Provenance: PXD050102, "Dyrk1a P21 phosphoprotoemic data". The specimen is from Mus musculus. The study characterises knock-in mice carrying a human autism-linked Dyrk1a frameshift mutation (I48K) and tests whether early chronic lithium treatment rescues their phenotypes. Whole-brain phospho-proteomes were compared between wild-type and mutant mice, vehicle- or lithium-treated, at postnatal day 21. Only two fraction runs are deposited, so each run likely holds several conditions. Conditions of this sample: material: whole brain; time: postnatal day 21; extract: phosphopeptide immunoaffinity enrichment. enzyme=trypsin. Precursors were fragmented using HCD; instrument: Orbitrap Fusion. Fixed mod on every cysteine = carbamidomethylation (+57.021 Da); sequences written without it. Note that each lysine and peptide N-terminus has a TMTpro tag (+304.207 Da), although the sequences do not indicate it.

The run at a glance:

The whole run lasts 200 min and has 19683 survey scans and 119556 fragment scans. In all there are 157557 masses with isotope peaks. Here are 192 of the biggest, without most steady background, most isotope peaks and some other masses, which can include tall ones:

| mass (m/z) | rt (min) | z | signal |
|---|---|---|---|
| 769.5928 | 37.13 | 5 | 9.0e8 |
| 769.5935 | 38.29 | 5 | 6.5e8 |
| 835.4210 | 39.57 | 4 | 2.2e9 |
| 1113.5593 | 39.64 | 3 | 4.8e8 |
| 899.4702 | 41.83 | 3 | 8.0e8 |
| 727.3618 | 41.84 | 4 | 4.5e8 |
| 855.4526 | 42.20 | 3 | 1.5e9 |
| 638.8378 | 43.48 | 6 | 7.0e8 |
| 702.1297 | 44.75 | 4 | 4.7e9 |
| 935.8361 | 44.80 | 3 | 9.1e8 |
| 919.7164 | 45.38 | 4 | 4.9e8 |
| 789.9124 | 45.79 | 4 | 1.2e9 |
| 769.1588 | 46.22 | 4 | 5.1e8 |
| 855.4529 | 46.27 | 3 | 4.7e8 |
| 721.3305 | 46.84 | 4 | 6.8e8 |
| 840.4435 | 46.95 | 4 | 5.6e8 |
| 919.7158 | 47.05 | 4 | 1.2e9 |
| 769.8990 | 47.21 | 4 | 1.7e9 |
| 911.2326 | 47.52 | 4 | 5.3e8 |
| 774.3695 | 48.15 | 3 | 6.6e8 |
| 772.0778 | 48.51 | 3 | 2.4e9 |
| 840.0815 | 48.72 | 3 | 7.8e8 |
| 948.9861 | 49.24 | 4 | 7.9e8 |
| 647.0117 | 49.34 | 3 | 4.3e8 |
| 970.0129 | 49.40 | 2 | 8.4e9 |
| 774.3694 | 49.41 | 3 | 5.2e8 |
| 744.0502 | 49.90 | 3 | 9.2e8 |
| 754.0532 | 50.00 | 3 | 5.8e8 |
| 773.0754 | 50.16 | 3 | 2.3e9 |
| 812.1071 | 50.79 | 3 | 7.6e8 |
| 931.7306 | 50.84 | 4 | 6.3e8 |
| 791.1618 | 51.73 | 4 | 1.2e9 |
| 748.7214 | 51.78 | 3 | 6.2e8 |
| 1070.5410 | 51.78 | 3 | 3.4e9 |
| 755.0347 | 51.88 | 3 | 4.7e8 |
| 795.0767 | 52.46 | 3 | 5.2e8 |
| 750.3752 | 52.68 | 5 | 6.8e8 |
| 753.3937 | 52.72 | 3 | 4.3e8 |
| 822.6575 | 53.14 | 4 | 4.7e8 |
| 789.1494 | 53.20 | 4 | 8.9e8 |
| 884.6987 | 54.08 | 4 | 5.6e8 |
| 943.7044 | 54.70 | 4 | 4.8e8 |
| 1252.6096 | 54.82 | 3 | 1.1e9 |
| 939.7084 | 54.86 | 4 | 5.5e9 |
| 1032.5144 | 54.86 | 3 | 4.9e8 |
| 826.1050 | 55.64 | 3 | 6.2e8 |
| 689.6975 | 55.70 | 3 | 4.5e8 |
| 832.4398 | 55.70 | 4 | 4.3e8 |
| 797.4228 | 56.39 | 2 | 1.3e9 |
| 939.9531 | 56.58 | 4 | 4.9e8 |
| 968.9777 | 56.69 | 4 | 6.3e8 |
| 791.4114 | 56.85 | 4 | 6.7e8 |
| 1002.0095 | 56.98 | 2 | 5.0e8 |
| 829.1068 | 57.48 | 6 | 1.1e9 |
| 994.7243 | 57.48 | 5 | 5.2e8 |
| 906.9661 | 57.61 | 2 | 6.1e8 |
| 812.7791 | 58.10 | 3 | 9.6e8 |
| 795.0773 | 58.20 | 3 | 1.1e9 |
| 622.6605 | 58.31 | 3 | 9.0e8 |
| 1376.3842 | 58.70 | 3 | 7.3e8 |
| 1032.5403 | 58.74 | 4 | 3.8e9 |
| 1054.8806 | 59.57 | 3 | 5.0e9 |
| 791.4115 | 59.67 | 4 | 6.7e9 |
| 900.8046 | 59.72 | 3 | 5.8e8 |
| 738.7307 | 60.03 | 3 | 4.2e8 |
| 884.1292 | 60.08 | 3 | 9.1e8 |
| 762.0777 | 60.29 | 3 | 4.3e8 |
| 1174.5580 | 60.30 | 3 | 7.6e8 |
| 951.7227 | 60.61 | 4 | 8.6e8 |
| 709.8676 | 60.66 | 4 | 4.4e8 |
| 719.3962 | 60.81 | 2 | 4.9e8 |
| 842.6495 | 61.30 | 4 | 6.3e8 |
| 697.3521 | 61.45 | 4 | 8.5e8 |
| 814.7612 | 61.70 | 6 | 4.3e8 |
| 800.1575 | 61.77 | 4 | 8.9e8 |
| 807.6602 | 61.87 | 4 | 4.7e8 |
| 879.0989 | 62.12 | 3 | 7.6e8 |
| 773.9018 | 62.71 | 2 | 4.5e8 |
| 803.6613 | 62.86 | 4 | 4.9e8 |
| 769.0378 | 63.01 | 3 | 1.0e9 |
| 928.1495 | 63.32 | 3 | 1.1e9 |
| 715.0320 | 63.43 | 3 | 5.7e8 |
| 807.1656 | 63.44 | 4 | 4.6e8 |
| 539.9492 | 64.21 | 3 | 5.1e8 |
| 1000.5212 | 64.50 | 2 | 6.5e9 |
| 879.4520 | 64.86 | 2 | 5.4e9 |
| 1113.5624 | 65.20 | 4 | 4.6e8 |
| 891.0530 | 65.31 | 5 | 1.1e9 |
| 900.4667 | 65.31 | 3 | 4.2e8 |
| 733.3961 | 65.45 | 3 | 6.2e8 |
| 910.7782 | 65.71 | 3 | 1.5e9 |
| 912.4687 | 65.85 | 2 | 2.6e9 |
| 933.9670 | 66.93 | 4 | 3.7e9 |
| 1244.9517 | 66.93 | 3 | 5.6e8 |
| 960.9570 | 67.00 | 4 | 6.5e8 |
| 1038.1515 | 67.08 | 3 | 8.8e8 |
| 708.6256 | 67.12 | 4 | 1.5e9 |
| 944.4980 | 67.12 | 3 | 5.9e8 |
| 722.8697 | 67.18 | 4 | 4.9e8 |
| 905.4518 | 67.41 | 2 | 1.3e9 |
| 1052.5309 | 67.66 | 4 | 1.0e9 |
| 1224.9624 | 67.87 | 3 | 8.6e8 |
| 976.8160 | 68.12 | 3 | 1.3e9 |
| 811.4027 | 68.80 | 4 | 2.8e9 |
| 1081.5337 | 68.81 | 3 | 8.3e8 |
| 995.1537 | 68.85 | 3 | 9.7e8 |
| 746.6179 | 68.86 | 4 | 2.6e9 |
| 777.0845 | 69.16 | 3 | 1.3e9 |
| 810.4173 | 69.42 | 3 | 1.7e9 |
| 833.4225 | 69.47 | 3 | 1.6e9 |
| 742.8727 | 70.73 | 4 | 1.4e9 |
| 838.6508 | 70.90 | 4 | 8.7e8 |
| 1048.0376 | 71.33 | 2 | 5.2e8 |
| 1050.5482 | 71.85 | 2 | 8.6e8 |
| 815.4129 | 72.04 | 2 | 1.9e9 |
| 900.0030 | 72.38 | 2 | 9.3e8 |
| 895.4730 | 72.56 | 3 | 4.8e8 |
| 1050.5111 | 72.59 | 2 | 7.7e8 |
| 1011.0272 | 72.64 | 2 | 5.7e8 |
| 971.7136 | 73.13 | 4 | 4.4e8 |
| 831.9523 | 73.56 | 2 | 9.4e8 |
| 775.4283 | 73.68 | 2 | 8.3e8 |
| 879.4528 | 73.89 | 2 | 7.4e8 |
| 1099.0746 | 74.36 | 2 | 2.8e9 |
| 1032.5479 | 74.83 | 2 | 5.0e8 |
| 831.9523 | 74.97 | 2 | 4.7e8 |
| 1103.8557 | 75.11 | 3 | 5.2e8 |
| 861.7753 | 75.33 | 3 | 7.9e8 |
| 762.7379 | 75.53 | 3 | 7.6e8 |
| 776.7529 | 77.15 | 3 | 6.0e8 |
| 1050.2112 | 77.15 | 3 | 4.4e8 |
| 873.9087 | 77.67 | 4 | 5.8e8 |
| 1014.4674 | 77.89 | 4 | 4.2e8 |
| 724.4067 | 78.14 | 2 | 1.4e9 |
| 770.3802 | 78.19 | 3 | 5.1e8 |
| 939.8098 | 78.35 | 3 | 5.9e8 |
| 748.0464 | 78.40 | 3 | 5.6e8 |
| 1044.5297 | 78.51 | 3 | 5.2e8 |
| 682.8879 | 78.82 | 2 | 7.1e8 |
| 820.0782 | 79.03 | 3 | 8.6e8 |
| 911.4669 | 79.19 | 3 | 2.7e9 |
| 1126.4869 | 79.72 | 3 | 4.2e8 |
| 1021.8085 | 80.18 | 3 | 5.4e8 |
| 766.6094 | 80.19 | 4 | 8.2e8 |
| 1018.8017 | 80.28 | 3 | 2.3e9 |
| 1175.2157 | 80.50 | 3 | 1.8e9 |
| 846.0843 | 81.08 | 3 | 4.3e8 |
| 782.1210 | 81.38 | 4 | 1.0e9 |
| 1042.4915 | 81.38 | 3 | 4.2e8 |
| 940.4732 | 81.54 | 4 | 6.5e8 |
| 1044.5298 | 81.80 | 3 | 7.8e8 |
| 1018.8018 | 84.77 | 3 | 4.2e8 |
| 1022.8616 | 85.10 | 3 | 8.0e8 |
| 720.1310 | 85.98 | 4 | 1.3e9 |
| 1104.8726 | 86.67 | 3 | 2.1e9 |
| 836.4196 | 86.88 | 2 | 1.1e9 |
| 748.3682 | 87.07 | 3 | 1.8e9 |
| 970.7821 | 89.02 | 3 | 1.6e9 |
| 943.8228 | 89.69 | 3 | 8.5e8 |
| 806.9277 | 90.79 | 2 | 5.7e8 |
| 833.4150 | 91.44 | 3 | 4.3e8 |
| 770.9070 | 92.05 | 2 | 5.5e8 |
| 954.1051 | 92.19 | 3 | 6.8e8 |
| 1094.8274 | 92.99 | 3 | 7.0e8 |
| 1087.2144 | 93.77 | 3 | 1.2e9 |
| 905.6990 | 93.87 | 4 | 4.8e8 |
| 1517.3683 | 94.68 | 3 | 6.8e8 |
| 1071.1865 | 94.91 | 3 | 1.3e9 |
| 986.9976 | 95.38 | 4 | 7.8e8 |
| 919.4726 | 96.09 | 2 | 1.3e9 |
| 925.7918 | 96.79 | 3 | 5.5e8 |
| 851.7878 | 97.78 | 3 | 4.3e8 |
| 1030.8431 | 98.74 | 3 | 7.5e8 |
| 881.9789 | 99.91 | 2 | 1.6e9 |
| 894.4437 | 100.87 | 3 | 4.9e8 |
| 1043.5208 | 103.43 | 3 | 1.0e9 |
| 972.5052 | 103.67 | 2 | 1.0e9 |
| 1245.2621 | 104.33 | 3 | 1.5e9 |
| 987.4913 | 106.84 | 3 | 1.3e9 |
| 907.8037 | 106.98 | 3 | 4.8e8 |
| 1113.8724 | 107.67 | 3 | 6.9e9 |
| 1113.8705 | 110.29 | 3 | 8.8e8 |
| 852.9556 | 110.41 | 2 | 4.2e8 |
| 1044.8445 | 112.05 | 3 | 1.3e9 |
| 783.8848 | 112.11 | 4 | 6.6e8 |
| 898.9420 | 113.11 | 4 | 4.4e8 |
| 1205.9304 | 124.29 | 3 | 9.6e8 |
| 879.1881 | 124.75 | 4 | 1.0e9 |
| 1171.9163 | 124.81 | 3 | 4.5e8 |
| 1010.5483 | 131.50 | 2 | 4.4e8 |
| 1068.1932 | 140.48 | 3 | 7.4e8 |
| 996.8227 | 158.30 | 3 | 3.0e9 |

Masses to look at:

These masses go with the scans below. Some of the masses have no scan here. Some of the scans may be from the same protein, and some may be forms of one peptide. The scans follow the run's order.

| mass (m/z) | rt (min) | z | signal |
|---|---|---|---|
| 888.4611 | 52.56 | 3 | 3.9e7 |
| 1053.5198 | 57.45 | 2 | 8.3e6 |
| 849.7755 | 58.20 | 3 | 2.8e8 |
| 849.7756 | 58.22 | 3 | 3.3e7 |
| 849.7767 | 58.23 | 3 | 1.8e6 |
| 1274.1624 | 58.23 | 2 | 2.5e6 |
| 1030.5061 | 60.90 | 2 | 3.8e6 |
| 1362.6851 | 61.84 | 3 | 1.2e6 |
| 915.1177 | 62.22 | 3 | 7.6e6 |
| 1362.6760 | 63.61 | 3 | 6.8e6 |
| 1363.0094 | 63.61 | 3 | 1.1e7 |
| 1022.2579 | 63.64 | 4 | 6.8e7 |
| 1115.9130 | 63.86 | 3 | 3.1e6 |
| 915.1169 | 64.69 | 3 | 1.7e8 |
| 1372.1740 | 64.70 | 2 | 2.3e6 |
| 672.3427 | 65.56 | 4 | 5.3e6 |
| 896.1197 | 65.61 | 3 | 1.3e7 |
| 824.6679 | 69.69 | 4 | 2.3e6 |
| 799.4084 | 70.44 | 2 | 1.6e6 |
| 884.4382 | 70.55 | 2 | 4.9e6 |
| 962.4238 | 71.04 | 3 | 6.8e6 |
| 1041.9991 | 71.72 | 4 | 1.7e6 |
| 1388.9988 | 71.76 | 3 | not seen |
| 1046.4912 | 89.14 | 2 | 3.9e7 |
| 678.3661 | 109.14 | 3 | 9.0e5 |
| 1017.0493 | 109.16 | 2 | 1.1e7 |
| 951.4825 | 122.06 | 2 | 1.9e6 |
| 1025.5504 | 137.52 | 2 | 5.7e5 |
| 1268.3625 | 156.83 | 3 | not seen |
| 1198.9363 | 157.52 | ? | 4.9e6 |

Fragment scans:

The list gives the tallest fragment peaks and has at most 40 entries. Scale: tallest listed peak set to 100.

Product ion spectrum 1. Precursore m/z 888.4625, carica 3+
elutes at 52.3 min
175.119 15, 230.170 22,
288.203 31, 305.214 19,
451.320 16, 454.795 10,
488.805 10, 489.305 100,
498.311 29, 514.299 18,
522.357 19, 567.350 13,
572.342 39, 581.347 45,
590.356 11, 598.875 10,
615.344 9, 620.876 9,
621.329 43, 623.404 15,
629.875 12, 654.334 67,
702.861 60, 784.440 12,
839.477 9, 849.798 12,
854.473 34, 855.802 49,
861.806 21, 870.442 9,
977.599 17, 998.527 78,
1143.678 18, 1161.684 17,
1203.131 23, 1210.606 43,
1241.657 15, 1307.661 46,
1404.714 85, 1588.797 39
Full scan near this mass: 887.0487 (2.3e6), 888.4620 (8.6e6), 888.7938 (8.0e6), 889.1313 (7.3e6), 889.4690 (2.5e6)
Best match: GNKS[Phospho]PSPPPDGSPAATPEIR, confident, 99%
Protein: Myc box-dependent-interacting protein 1 (Bin1, O08539)
Fragment ions: 175.12 y1, 288.20 y2, 514.30 y4, 615.34 y5, 854.47 y8, 998.53 y10, 1210.61 y12, 1307.66 y13, 654.33 y13²⁺, 1404.71 y14, 702.86 y14²⁺, 1588.80 y16, 454.80 b3²⁺, 977.60 b4-H3PO4, 489.31 b4-H3PO4²⁺, 1161.68 b6-H3PO4, 1241.66 b6-H2O, 581.35 b6-H3PO4²⁺, 621.33 b6-H2O²⁺, 629.88 b7-H3PO4²⁺, 784.44 b10-H3PO4²⁺, 855.80 prec-H3PO4³⁺, 305.21 whole tag

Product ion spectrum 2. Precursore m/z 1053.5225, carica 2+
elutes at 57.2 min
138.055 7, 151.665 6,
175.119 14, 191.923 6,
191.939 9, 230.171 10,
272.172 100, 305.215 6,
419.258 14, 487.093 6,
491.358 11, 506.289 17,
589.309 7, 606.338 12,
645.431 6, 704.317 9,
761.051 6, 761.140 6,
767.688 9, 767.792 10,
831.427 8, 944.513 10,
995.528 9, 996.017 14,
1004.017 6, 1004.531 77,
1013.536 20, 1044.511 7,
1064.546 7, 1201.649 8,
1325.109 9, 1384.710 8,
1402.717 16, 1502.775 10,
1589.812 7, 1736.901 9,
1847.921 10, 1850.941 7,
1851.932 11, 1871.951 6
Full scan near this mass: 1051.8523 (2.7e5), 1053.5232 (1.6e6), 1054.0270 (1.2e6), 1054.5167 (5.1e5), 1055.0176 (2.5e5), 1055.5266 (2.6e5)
Best match: NSPNNISGISNPPGT[Phospho]PR, confident, 99%
Protein: Single-stranded DNA-binding protein 3 (Ssbp3, Q9D032)
Fragment ions: 175.12 y1, 272.17 y2, 704.32 y6, 419.26 b1, 506.29 b2, 831.43 b5, 944.51 b6, 1201.65 b9, 1402.72 b11, 606.34 y6-H3PO4, 1064.55 y11-H3PO4, 1502.78 y15-H3PO4, 1589.81 y16-H3PO4, 1013.54 b7-H2O, 1384.71 b11-H2O, 1736.90 b15-H3PO4, 1004.53 prec-H3PO4²⁺, 1044.51 prec-H2O²⁺, 305.22 whole tag

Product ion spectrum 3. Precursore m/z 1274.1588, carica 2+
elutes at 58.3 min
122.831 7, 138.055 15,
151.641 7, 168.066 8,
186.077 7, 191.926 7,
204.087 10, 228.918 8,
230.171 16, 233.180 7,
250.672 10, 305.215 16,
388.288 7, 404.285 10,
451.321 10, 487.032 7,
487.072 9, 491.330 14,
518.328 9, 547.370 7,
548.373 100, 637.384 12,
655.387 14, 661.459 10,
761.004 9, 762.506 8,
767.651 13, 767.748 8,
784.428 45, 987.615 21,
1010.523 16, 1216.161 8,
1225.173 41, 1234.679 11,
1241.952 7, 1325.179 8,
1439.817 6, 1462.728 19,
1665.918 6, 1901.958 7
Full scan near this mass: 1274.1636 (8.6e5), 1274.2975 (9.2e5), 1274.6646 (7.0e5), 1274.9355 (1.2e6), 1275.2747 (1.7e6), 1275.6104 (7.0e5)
Best match: VNHEPEPASGAS[Phospho]PGATIPK, fairly confident, 85%; else VNHEPEPAS[Phospho]GASPGATIPK, doubtful, 10%
These differ only in where the modification sits.
Protein: Myc box-dependent-interacting protein 1 (Bin1, O08539)
Fragment ions (top candidate): 451.32 y1, 548.37 y2, 661.46 y3, 762.51 y4, 987.62 y7, 404.29 b1, 518.33 b2, 655.39 b3, 784.43 b4, 1010.52 b6, 1439.82 y13-H3PO4, 1665.92 y15-H3PO4, 637.38 b3-H2O, 1462.73 b12-H3PO4, 1901.96 b17-H3PO4, 1225.17 prec-H3PO4²⁺, 305.22 whole tag

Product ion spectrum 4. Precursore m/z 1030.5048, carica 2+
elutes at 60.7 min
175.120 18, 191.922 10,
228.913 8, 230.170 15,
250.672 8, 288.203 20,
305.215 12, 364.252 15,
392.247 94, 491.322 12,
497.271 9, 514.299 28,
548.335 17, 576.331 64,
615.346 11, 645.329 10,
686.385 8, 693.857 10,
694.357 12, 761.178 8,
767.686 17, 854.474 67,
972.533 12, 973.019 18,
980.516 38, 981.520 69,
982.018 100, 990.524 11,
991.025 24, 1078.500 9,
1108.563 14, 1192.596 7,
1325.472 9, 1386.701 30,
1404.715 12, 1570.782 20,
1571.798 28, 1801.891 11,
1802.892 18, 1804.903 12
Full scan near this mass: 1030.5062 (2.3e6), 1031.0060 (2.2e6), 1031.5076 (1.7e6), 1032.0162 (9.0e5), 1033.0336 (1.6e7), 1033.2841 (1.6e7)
Compared with scan 1, the neutral mass is about 603.37 Da lighter. Recurring here: that scan's y1, y2, y4, y5 and y8.
Best match: SPSPPPDGS[Phospho]PAATPEIR, confident, 99%
Protein: Myc box-dependent-interacting protein 1 (Bin1, O08539)
Fragment ions: 175.12 y1, 288.20 y2, 514.30 y4, 615.35 y5, 686.39 y6, 854.47 y8, 1078.50 y10, 392.25 b1, 576.33 b3, 497.27 y4-NH3, 980.52 y10-H3PO4, 1192.60 y12-H3PO4, 645.33 y13-H3PO4²⁺, 1386.70 y14-H3PO4, 693.86 y14-H3PO4²⁺, 1570.78 y16-H3PO4, 1108.56 b9-H3PO4, 364.25 a1, 548.34 a3, 981.52 prec-H3PO4²⁺, 305.22 whole tag, 694.36 y14-H3PO4²⁺ M+1, 982.02 prec-H3PO4²⁺ M+1, 1571.80 y16-H3PO4 M+1

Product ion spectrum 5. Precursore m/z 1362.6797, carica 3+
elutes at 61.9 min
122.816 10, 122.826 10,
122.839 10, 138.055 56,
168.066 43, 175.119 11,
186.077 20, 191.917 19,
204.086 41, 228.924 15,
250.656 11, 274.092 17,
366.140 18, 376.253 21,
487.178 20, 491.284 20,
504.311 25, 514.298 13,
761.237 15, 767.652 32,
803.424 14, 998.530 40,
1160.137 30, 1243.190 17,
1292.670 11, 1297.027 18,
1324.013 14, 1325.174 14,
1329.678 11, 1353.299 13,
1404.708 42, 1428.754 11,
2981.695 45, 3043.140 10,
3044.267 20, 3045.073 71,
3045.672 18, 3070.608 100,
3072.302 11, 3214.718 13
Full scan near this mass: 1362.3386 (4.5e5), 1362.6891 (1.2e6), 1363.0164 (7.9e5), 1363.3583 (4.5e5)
Best match: AQPSDNAPEKGNKS[Phospho]PS[Phospho]PPPDGSPAATPEIR as its M+1 isotope, tentative, 50%; else AQPSDNAPEKGN[Deamidated]KS[Phospho]PS[Phospho]PPPDGSPAATPEIR, doubtful, 20%; else AQPSDN[Deamidated]APEKGNKS[Phospho]PS[Phospho]PPPDGSPAATPEIR, doubtful, 15%
The extra dalton could be deamidation or an isotope peak.
Protein: Myc box-dependent-interacting protein 1 (Bin1, O08539)
Fragment ions (top candidate): 175.12 y1, 514.30 y4, 998.53 y10, 1404.71 y14, 376.25 b1, 504.31 b2, 803.42 b5, 3070.61 y24-H3PO4, 1329.68 prec-H3PO4³⁺

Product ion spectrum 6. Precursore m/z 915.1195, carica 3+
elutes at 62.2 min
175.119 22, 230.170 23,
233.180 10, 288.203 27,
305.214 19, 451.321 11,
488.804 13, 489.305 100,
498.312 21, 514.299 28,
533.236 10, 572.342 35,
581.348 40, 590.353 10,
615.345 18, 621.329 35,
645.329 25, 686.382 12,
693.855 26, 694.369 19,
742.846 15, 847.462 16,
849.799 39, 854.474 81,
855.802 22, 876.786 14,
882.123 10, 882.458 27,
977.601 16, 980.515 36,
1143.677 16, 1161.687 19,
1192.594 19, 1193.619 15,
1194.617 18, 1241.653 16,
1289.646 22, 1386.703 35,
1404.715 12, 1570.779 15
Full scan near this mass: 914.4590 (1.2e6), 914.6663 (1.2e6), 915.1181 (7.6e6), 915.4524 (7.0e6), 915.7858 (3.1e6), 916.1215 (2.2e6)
Against scan 1, the neutral mass is about 79.97 Da heavier. Shared peaks include that scan's y1, y2, y4, y5 and y8. Moved by the same mass, divided by the ion's charge: scan 1's y14²⁺ to 742.85.
Best match: GNKS[Phospho]PSPPPDGS[Phospho]PAATPEIR, fairly confident, 90%; else GNKSPS[Phospho]PPPDGS[Phospho]PAATPEIR, doubtful, 10%
These differ only in where the modification sits.
Protein: Myc box-dependent-interacting protein 1 (Bin1, O08539)
Fragment ions (top candidate): 175.12 y1, 288.20 y2, 514.30 y4, 615.35 y5, 686.38 y6, 854.47 y8, 742.85 y14²⁺, 980.52 y10-H3PO4, 1192.59 y12-H3PO4, 1289.65 y13-H3PO4, 645.33 y13-H3PO4²⁺, 1386.70 y14-H3PO4, 693.86 y14-H3PO4²⁺, 1570.78 y16-H3PO4, 977.60 b4-H3PO4, 489.31 b4-H3PO4²⁺, 1161.69 b6-H3PO4, 1241.65 b6-H2O, 581.35 b6-H3PO4²⁺, 621.33 b6-H2O²⁺, 882.46 prec-H3PO4³⁺, 305.21 whole tag

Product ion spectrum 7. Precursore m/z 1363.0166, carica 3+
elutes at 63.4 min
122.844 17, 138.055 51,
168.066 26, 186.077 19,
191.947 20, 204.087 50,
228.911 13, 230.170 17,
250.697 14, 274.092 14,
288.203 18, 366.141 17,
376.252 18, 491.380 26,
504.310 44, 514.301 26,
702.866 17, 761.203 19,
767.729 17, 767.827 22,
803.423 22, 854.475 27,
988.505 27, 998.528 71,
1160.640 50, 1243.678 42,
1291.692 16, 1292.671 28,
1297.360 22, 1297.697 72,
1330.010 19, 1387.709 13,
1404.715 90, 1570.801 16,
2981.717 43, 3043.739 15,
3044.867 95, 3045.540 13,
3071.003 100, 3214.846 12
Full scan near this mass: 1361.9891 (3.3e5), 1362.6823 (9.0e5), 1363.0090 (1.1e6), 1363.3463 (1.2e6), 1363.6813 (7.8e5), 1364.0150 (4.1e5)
Best match: AQPSDNAPEKGN[Deamidated]KS[Phospho]PS[Phospho]PPPDGSPAATPEIR as its M+1 isotope, leaning, 80%; else AQPSDNAPEKGNKS[Phospho]PS[Phospho]PPPDGSPAATPEIR as its M+2 isotope, doubtful, 5%
The extra dalton could be deamidation or an isotope peak.
Protein: Myc box-dependent-interacting protein 1 (Bin1, O08539)
Fragment ions (top candidate): 288.20 y2, 514.30 y4, 854.48 y8, 998.53 y10, 1404.72 y14, 702.87 y14²⁺, 376.25 b1, 504.31 b2, 803.42 b5, 988.51 b7, 1570.80 y16-H3PO4, 1160.64 b14-H3PO4²⁺, 1292.67 b16-H3PO4²⁺, 1330.01 prec-H3PO4³⁺

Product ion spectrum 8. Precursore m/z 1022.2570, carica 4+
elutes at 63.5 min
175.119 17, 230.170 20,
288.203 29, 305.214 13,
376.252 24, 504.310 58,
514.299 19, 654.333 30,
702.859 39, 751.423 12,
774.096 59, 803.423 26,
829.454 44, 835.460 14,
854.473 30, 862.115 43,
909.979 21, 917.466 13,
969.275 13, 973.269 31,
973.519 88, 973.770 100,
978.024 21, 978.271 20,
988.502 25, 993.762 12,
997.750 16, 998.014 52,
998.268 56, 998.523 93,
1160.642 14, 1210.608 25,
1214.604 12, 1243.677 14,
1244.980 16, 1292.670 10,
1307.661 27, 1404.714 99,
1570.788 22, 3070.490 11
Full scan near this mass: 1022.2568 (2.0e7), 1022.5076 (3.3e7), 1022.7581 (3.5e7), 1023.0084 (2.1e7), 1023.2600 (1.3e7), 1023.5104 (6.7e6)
Compared with scan 6, this peptide measures about 1342.66 Da heavier. Recurring here: that scan's y1, y2, y4 and y8.
Best match: AQPSDNAPEKGN[Deamidated]KS[Phospho]PS[Phospho]PPPDGSPAATPEIR, fairly confident, 90%
Protein: Myc box-dependent-interacting protein 1 (Bin1, O08539)
Fragment ions: 175.12 y1, 288.20 y2, 514.30 y4, 854.47 y8, 998.52 y10, 1210.61 y12, 1307.66 y13, 654.33 y13²⁺, 1404.71 y14, 702.86 y14²⁺, 376.25 b1, 504.31 b2, 803.42 b5, 917.47 b6, 988.50 b7, 1214.60 b9, 909.98 b12²⁺, 1570.79 y16-H3PO4, 1160.64 b14-H3PO4²⁺, 1292.67 b16-H3PO4²⁺, 3070.49 b20-H2O, 305.21 whole tag

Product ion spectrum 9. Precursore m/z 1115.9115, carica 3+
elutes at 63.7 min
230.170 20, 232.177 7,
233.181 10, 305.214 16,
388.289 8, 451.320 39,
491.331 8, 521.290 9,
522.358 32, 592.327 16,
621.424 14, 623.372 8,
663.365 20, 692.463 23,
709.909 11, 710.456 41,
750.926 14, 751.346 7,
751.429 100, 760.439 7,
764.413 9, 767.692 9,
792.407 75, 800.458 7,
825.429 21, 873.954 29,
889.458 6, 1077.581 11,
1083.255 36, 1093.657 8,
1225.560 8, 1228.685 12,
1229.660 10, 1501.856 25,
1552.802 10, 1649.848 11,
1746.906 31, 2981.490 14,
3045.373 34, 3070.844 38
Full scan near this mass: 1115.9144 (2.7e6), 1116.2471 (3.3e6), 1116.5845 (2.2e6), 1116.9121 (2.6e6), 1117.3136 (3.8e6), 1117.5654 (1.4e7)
Best match: SEAAEPPKT[Phospho]PPPSCDSTNVAVAK, confident, 99%
Protein: N-lysine methyltransferase KMT5A (Kmt5a, Q2YDW7)
Fragment ions: 451.32 y1, 522.36 y2, 621.42 y3, 692.46 y4, 1093.66 y8, 1552.80 y12, 1649.85 y13, 825.43 y13²⁺, 1746.91 y14, 873.95 y14²⁺, 521.29 b2, 592.33 b3, 663.37 b4, 792.41 b5, 889.46 b6, 709.91 b8²⁺, 1228.69 y18-H3PO4²⁺, 1501.86 b9-H3PO4, 751.43 b9-H3PO4²⁺, 764.41 a5, 1083.26 prec-H3PO4³⁺, 305.21 whole tag

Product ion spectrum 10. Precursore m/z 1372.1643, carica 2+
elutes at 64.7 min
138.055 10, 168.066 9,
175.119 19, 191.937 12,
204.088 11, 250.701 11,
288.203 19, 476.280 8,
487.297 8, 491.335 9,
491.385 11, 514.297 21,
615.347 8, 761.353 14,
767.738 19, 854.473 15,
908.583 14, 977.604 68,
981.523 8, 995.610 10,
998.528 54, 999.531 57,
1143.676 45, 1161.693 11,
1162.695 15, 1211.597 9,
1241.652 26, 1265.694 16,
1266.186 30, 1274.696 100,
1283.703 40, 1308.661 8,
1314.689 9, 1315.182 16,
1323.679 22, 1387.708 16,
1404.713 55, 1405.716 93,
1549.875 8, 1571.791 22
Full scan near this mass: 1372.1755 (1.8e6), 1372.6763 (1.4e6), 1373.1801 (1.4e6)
The same neutral mass as scan 6, at another charge, but 2 min later. A modification may sit on another residue here, which would move the fragments between the two sites. Shared peaks include scan 6's y1, y2, y4, y5 and y8.
Best match: GNKS[Phospho]PS[Phospho]PPPDGSPAATPEIR, confident, 99%
Protein: Myc box-dependent-interacting protein 1 (Bin1, O08539)
Fragment ions: 175.12 y1, 288.20 y2, 514.30 y4, 615.35 y5, 854.47 y8, 998.53 y10, 1404.71 y14, 476.28 b2, 908.58 b3, 977.60 b4-H3PO4, 1241.65 b6-H3PO4, 999.53 y10 M+1, 1405.72 y14 M+1

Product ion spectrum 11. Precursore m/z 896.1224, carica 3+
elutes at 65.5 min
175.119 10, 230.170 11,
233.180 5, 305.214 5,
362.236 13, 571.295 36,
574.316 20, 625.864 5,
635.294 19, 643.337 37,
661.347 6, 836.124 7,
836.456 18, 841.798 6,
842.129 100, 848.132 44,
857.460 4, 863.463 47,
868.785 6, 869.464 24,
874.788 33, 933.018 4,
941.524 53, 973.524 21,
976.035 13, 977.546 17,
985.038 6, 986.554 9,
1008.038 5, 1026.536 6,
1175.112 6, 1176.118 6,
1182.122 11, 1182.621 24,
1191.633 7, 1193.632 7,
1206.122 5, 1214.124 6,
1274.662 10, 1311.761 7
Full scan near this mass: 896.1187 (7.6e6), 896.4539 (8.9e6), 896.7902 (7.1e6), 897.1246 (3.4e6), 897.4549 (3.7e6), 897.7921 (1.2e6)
Best match: GPDS[Phospho]PLLQRPQHLIDQGQM[Oxidation]R, fairly confident, 90%
Protein: Brefeldin A-inhibited guanine nucleotide-exchange protein 3 (Arfgef3, Q3UGY8)
Fragment ions: 175.12 y1, 635.29 y5, 973.52 y16²⁺, 362.24 b1, 574.32 b3, 1026.54 b15²⁺, 571.30 y5-CH4SO, 1274.66 y11-CH4SO, 941.52 y16-CH4SO²⁺, 1008.04 y17-H3PO4²⁺, 643.34 b4-H3PO4, 625.86 b9-H3PO4²⁺, 977.55 b15-H3PO4²⁺, 863.46 prec-H3PO4³⁺, 874.79 prec-CH4SO³⁺, 305.21 whole tag

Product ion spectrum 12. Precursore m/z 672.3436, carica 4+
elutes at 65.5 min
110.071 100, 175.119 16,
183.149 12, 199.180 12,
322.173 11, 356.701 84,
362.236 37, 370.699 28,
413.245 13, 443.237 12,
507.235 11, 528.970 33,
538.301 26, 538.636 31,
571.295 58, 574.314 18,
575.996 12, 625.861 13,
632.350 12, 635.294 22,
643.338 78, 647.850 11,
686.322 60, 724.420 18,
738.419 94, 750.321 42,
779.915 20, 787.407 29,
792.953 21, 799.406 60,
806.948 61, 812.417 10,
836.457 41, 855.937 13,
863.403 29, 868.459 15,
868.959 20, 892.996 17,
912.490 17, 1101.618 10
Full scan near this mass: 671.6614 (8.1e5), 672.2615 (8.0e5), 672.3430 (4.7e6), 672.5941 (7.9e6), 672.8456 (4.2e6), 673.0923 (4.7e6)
The same neutral mass as scan 11, in a different charge state and at about the same time. The peaks in common include scan 11's b1, b3, y1 and y5.
Best match: GPDS[Phospho]PLLQRPQHLIDQGQM[Oxidation]R, confident, 99%
Protein: Brefeldin A-inhibited guanine nucleotide-exchange protein 3 (Arfgef3, Q3UGY8)
Fragment ions: 175.12 y1, 507.24 y4, 635.29 y5, 750.32 y6, 863.40 y7, 868.46 y14²⁺, 362.24 b1, 574.31 b3, 787.41 b11²⁺, 855.94 b12²⁺, 443.24 y4-CH4SO, 571.30 y5-CH4SO, 686.32 y6-CH4SO, 799.41 y7-CH4SO, 912.49 y8-CH4SO, 836.46 y14-CH4SO²⁺, 643.34 b4-H3PO4, 625.86 b9-H3PO4²⁺, 738.42 b11-H3PO4²⁺, 806.95 b12-H3PO4²⁺, 647.85 prec-H3PO4⁴⁺, 110.07 Imm-H, 868.96 y14²⁺ M+1

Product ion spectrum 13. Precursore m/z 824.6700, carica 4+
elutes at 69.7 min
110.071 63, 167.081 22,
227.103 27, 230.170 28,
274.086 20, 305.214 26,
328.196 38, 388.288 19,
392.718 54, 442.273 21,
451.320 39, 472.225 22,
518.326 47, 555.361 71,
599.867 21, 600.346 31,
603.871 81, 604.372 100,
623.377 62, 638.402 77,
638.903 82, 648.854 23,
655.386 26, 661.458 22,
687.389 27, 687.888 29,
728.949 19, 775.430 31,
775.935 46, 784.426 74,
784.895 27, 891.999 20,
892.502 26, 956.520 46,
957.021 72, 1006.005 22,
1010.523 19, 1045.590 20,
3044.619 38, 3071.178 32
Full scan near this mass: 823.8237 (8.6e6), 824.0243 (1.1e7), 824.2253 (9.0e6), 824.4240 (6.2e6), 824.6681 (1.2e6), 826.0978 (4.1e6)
Compared with scan 3, the neutral mass is about 748.35 Da heavier. Recurring here: that scan's b2, b3, b4 and b6.
Best match: VNHEPEPASGAS[Phospho]PGATIPKS[Phospho]PSQLR, tentative, 55%; else VNHEPEPAS[Phospho]GASPGATIPKS[Phospho]PSQLR, doubtful, 25%; else VNHEPEPASGASPGAT[Phospho]IPKS[Phospho]PSQLR, doubtful, 5%
These differ only in where the modification sits.
Protein: Myc box-dependent-interacting protein 1 (Bin1, O08539)
Fragment ions (top candidate): 600.35 y5, 648.85 y8²⁺, 518.33 b2, 655.39 b3, 328.20 b3²⁺, 784.43 b4, 392.72 b4²⁺, 1010.52 b6, 599.87 y8-H3PO4²⁺, 110.07 Imm-H, 305.21 whole tag

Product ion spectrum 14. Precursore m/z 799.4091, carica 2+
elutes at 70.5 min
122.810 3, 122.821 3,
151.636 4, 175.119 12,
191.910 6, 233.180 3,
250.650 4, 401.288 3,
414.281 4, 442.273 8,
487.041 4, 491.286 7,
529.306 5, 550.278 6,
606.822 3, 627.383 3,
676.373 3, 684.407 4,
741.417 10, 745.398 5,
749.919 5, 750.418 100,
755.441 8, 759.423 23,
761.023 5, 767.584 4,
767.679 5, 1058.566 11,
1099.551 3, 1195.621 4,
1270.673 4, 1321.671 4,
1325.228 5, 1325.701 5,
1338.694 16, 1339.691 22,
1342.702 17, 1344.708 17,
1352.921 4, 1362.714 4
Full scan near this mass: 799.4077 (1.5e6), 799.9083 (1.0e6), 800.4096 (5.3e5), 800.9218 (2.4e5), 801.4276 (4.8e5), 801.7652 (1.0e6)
Best match: HSFS[Phospho]AGPELLR, confident, 99%
Protein: Brefeldin A-inhibited guanine nucleotide-exchange protein 3 (Arfgef3, Q3UGY8)
Fragment ions: 175.12 y1, 401.29 y3, 627.38 y5, 684.41 y6, 755.44 y7, 442.27 b1, 529.31 b2, 676.37 b3, 1058.57 y10-H3PO4, 745.40 b4-H3PO4, 1099.55 b8-H3PO4, 550.28 b8-H3PO4²⁺, 606.82 b9-H3PO4²⁺, 414.28 a1, 750.42 prec-H3PO4²⁺

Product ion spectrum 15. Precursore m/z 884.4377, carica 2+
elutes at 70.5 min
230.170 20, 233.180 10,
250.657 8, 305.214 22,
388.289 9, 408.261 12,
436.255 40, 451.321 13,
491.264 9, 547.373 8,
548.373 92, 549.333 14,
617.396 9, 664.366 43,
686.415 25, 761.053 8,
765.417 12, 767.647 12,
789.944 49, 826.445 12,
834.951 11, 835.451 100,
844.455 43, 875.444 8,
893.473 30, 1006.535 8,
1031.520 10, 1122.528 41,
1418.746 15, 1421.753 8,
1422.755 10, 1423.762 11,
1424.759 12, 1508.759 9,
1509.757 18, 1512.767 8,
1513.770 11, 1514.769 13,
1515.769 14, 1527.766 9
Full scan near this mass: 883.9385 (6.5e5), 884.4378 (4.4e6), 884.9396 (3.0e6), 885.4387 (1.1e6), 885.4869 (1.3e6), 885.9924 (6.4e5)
Best match: MLDTQCS[Phospho]PK, confident, 99%
Protein: Brefeldin A-inhibited guanine nucleotide-exchange protein 3 (Arfgef3, Q3UGY8)
Fragment ions: 451.32 y1, 548.37 y2, 436.26 b1, 664.37 b3, 765.42 b4, 893.47 b5, 617.40 y3-H3PO4, 1006.54 y6-H3PO4, 1122.53 b7-H3PO4, 408.26 a1, 835.45 prec-H3PO4²⁺, 305.21 whole tag

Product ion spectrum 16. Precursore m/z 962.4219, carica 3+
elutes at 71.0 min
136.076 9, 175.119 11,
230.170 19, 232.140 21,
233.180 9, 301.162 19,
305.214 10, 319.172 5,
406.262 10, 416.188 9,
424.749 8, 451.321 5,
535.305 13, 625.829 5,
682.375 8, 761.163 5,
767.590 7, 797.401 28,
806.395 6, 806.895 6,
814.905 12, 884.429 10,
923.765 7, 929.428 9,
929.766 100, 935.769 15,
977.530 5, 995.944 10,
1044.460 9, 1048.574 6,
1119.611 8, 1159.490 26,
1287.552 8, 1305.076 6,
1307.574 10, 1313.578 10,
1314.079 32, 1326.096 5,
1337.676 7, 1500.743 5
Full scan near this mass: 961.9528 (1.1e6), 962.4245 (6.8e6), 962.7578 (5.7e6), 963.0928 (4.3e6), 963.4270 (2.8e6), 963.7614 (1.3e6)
Best match: TEFDSCDQYSMAAEKDS[Phospho]GR, confident, 99%
Protein: Brefeldin A-inhibited guanine nucleotide-exchange protein 3 (Arfgef3, Q3UGY8)
Fragment ions: 175.12 y1, 232.14 y2, 406.26 b1, 535.31 b2, 682.38 b3, 797.40 b4, 884.43 b5, 1044.46 b6, 1159.49 b7, 1287.55 b8, 301.16 y3-H3PO4, 416.19 y4-H3PO4, 424.75 y5-H3PO4²⁺, 977.53 y6-H3PO4, 1048.57 y7-H3PO4, 1119.61 y8-H3PO4, 625.83 y9-H3PO4²⁺, 1337.68 y10-H3PO4, 1500.74 y11-H3PO4, 814.91 y12-H3PO4²⁺, 995.94 y15-H3PO4²⁺, 929.77 prec-H3PO4³⁺, 136.08 Imm-Y, 305.21 whole tag

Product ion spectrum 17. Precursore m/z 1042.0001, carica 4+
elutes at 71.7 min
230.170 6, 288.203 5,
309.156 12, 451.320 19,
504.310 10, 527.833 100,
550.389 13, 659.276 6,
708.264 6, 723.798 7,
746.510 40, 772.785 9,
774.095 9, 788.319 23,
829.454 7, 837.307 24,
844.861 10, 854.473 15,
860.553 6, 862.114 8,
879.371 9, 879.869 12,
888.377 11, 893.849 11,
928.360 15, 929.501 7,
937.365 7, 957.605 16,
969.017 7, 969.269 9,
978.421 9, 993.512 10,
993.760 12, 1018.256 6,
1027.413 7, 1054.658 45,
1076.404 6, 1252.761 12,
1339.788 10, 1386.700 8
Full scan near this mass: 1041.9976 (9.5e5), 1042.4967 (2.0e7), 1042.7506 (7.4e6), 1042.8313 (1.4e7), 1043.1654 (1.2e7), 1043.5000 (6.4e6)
Best match: AQPS[Phospho]DNAPEKGNKSPS[Phospho]PPPDGS[Phospho]PAATPEIR, doubtful, 20%; else AQPS[Phospho]DNAPEKGNKS[Phospho]PSPPPDGS[Phospho]PAATPEIR, doubtful, 15%; else AQPSDNAPEKGNKS[Phospho]PS[Phospho]PPPDGS[Phospho]PAATPEIR, doubtful, 5%
These differ only in where the modification sits.
Protein: Myc box-dependent-interacting protein 1 (Bin1, O08539), if the peptide is right
Fragment ions (top candidate): 288.20 y2, 854.47 y8, 504.31 b2, 1386.70 y14-H3PO4

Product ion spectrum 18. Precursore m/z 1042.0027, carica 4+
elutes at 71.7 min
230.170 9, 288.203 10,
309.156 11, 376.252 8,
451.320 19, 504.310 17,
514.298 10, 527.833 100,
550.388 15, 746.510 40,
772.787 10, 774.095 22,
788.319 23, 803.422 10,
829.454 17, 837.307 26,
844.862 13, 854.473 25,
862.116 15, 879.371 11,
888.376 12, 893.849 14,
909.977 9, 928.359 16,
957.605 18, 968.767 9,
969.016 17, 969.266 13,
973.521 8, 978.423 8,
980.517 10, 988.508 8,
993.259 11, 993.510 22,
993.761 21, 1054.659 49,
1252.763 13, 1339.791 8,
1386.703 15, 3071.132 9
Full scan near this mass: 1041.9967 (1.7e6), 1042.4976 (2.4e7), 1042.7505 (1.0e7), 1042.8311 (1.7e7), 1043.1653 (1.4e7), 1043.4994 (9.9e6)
Against scan 8, the neutral mass is about 78.98 Da heavier. Recurring here: that scan's b1, b2, b5, b7, y2, y4 and y8.
Best match: AQPSDNAPEKGNKS[Phospho]PS[Phospho]PPPDGS[Phospho]PAATPEIR, leaning, 75%
Protein: Myc box-dependent-interacting protein 1 (Bin1, O08539), if the peptide is right
Fragment ions: 288.20 y2, 514.30 y4, 854.47 y8, 376.25 b1, 504.31 b2, 803.42 b5, 988.51 b7, 980.52 y10-H3PO4, 1386.70 y14-H3PO4

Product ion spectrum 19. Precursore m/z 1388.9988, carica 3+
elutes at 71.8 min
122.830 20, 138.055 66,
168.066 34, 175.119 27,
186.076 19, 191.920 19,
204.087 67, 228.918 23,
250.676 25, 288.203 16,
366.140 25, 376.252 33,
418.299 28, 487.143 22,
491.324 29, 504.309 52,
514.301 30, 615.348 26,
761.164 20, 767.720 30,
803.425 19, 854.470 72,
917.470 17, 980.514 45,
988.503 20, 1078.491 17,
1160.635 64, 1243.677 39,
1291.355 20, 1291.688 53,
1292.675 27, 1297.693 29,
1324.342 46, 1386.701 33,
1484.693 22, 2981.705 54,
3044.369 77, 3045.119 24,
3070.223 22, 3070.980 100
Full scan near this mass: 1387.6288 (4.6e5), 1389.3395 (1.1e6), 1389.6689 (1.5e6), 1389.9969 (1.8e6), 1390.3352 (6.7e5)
Against scan 8, the neutral mass is about 78.98 Da heavier. Shared peaks include scan 8's b2, b5, b6, b7, y1, y2, y4 and y8.
Best match: AQPSDNAPEKGNKS[Phospho]PS[Phospho]PPPDGS[Phospho]PAATPEIR, leaning, 75%
Protein: Myc box-dependent-interacting protein 1 (Bin1, O08539), if the peptide is right
Fragment ions: 175.12 y1, 288.20 y2, 514.30 y4, 615.35 y5, 854.47 y8, 1078.49 y10, 1484.69 y14, 376.25 b1, 504.31 b2, 803.43 b5, 917.47 b6, 988.50 b7, 980.51 y10-H3PO4, 1386.70 y14-H3PO4

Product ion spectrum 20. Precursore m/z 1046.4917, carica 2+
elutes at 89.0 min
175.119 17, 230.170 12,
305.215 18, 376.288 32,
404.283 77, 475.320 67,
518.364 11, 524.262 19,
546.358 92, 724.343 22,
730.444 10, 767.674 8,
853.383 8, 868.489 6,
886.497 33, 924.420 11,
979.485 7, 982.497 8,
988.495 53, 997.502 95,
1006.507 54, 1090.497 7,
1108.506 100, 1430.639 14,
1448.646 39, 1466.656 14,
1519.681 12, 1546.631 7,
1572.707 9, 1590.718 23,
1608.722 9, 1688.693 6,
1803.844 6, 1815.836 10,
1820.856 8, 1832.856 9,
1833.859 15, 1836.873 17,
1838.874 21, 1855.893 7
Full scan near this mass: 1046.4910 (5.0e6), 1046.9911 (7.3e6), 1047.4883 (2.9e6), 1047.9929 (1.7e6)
Best match: VAAPSSS[Phospho]PSAEAEYWR, fairly confident, 85%; else VAAPSS[Phospho]SPSAEAEYWR, doubtful, 10%
These differ only in where the modification sits.
Protein: Brefeldin A-inhibited guanine nucleotide-exchange protein 3 (Arfgef3, Q3UGY8)
Fragment ions (top candidate): 175.12 y1, 524.26 y3, 724.34 y5, 853.38 y6, 924.42 y7, 1108.51 y9, 1546.63 y13, 1688.69 y15, 404.28 b1, 475.32 b2, 546.36 b3, 730.44 b5, 1090.50 y9-H2O, 1448.65 y13-H3PO4, 1519.68 y14-H3PO4, 1590.72 y15-H3PO4, 886.50 b7-H3PO4, 376.29 a1, 518.36 a3, 997.50 prec-H3PO4²⁺, 305.22 whole tag

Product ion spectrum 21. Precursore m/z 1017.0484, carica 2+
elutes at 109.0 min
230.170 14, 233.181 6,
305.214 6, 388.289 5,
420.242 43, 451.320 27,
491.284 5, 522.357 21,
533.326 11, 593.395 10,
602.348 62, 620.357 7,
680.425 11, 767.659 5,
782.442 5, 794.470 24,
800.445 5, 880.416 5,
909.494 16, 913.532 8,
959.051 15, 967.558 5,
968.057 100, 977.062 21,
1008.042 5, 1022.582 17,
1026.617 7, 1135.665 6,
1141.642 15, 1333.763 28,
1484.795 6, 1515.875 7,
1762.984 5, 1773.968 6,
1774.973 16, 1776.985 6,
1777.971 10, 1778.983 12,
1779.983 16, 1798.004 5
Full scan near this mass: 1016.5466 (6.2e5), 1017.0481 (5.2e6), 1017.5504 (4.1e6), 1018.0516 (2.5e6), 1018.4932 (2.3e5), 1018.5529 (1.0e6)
Best match: DLS[Phospho]PTLLDNSAAK, confident, 99%
Protein: CTTNBP2 N-terminal-like protein (Cttnbp2nl, Q99LJ0)
Fragment ions: 451.32 y1, 522.36 y2, 593.40 y3, 680.43 y4, 794.47 y5, 909.49 y6, 1022.58 y7, 1135.67 y8, 1333.76 y10, 420.24 b1, 533.33 b2, 1515.88 y12-H3PO4, 602.35 b3-H3PO4, 800.45 b5-H3PO4, 880.42 b5-H2O, 913.53 b6-H3PO4, 1026.62 b7-H3PO4, 1141.64 b8-H3PO4, 1484.80 b12-H3PO4, 968.06 prec-H3PO4²⁺, 1008.04 prec-H2O²⁺, 305.21 whole tag

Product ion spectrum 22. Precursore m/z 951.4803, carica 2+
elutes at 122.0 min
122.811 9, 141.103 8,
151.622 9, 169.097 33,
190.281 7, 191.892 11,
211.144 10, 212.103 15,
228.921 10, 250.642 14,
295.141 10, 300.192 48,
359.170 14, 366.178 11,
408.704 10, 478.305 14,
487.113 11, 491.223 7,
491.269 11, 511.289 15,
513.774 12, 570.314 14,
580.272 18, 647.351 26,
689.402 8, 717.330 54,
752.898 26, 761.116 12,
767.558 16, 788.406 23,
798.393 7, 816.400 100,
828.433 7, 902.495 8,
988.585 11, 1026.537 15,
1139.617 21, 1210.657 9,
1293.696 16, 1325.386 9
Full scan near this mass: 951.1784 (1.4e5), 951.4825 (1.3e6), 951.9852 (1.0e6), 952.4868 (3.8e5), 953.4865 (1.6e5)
Best match: CDHVPLLAT[Phospho]PNPAL, confident, 99%
Protein: Solute carrier family 22 member 17 (Slc22a17, Q9D9E0)
Fragment ions: 300.19 y3, 511.29 y5, 580.27 b2, 717.33 b3, 816.40 b4, 1026.54 b6, 1139.62 b7, 570.31 b7²⁺, 1210.66 b8, 988.59 y10-H3PO4, 798.39 b4-H2O, 1293.70 b9-H3PO4, 647.35 b9-H3PO4²⁺, 752.90 b11-H3PO4²⁺, 788.41 a4, 902.50 prec-H3PO4²⁺, 141.10 PA-CO internal, 169.10 PA internal, 211.14 PL internal, 212.10 PN internal

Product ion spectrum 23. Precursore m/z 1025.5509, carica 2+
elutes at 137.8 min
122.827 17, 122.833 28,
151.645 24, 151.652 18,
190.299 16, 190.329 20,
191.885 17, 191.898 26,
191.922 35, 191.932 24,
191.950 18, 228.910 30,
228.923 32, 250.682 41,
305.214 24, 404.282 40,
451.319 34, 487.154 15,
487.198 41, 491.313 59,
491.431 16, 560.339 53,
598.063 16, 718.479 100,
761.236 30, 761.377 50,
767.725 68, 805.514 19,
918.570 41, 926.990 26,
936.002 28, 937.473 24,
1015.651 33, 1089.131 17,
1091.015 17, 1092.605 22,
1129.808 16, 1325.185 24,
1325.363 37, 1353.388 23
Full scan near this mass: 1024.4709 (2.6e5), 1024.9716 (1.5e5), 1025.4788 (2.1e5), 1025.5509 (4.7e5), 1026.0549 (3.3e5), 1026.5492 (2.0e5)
Best match: VSS[Phospho]PLS[Phospho]PLSPGIK, confident, 99%
Protein: CTTNBP2 N-terminal-like protein (Cttnbp2nl, Q99LJ0)
Fragment ions: 451.32 y1, 718.48 y4, 805.51 y5, 1015.65 y7, 404.28 b1, 491.31 b2, 560.34 b3-H3PO4, 937.47 b6-H3PO4, 305.21 whole tag

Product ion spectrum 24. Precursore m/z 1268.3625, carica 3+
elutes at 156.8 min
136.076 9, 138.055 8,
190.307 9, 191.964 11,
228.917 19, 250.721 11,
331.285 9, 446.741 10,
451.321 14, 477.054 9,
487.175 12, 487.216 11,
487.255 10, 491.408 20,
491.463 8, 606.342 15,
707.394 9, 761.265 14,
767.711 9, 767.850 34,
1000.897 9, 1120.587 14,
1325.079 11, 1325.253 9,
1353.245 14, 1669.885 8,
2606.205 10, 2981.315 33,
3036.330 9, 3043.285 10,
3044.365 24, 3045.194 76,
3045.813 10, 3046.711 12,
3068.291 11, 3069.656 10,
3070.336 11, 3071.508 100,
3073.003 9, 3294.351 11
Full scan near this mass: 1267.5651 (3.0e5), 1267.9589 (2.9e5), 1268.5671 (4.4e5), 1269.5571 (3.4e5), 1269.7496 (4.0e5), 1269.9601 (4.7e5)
Best match: unidentified

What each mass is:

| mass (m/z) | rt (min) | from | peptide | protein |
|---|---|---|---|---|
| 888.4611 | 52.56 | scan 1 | GNKS[Phospho]PSPPPDGSPAATPEIR | Bin1 |
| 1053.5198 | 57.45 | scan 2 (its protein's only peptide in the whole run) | NSPNNISGISNPPGT[Phospho]PR | Ssbp3 (rests on one peptide) |
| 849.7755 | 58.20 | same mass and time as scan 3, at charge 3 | VNHEPEPASGAS[Phospho]PGATIPK (site uncertain) | Bin1 |
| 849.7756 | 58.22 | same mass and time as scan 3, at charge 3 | VNHEPEPASGAS[Phospho]PGATIPK (site uncertain) | Bin1 |
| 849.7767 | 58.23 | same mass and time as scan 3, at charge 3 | VNHEPEPASGAS[Phospho]PGATIPK (site uncertain) | Bin1 |
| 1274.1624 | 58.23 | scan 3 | VNHEPEPASGAS[Phospho]PGATIPK (site uncertain) | Bin1 |
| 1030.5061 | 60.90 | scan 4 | SPSPPPDGS[Phospho]PAATPEIR | Bin1 |
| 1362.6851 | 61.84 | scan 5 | AQPSDNAPEKGNKS[Phospho]PS[Phospho]PPPDGSPAATPEIR as its M+1 isotope (uncertain) | Bin1 |
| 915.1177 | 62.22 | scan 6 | GNKS[Phospho]PSPPPDGS[Phospho]PAATPEIR (site uncertain) | Bin1 |
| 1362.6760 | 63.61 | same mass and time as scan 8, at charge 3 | AQPSDNAPEKGN[Deamidated]KS[Phospho]PS[Phospho]PPPDGSPAATPEIR | Bin1 |
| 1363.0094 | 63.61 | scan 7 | AQPSDNAPEKGN[Deamidated]KS[Phospho]PS[Phospho]PPPDGSPAATPEIR as its M+1 isotope (uncertain) | Bin1 |
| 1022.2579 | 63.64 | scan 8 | AQPSDNAPEKGN[Deamidated]KS[Phospho]PS[Phospho]PPPDGSPAATPEIR | Bin1 |
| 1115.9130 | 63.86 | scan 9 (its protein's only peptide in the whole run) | SEAAEPPKT[Phospho]PPPSCDSTNVAVAK | Kmt5a (rests on one peptide) |
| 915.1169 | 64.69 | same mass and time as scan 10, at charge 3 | GNKS[Phospho]PS[Phospho]PPPDGSPAATPEIR | Bin1 |
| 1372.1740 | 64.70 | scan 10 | GNKS[Phospho]PS[Phospho]PPPDGSPAATPEIR | Bin1 |
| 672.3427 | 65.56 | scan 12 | GPDS[Phospho]PLLQRPQHLIDQGQM[Oxidation]R | Arfgef3 |
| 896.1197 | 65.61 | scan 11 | GPDS[Phospho]PLLQRPQHLIDQGQM[Oxidation]R | Arfgef3 |
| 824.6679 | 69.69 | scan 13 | VNHEPEPASGAS[Phospho]PGATIPKS[Phospho]PSQLR (site uncertain) | Bin1 |
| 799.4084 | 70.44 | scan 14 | HSFS[Phospho]AGPELLR | Arfgef3 |
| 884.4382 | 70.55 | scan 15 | MLDTQCS[Phospho]PK | Arfgef3 |
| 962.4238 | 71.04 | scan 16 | TEFDSCDQYSMAAEKDS[Phospho]GR | Arfgef3 |
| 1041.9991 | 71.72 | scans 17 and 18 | AQPSDNAPEKGNKS[Phospho]PS[Phospho]PPPDGS[Phospho]PAATPEIR (uncertain) | Bin1, if the peptide is right |
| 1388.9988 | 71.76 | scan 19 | AQPSDNAPEKGNKS[Phospho]PS[Phospho]PPPDGS[Phospho]PAATPEIR (uncertain) | Bin1, if the peptide is right |
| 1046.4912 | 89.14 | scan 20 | VAAPSSS[Phospho]PSAEAEYWR (site uncertain) | Arfgef3 |
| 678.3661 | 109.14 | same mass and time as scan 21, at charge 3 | DLS[Phospho]PTLLDNSAAK | Cttnbp2nl |
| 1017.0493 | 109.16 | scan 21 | DLS[Phospho]PTLLDNSAAK | Cttnbp2nl |
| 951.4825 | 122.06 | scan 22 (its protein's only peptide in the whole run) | CDHVPLLAT[Phospho]PNPAL | Slc22a17 (rests on one peptide) |
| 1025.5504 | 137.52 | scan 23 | VSS[Phospho]PLS[Phospho]PLSPGIK | Cttnbp2nl |
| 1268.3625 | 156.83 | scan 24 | unlabelled | - |
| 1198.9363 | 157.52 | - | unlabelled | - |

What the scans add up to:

- Scans 1, 3, 4, 5, 6, 7, 8, 10 and 13: 5 peptides of Myc box-dependent-interacting protein 1 (Bin1, O08539). These scans cover residues 283-337 of its 588 residues. Scans 17, 18 and 19 may belong here too.
- Scans 11, 12, 14, 15, 16 and 20: 5 peptides of Brefeldin A-inhibited guanine nucleotide-exchange protein 3 (Arfgef3, Q3UGY8). These scans cover residues 602-620, 1640-1655, 1665-1673 and 2051-2081 of its 2170 residues.
- Scans 21 and 23: 2 peptides of CTTNBP2 N-terminal-like protein (Cttnbp2nl, Q99LJ0). These scans cover residues 486-498 and 554-566 of its 638 residues.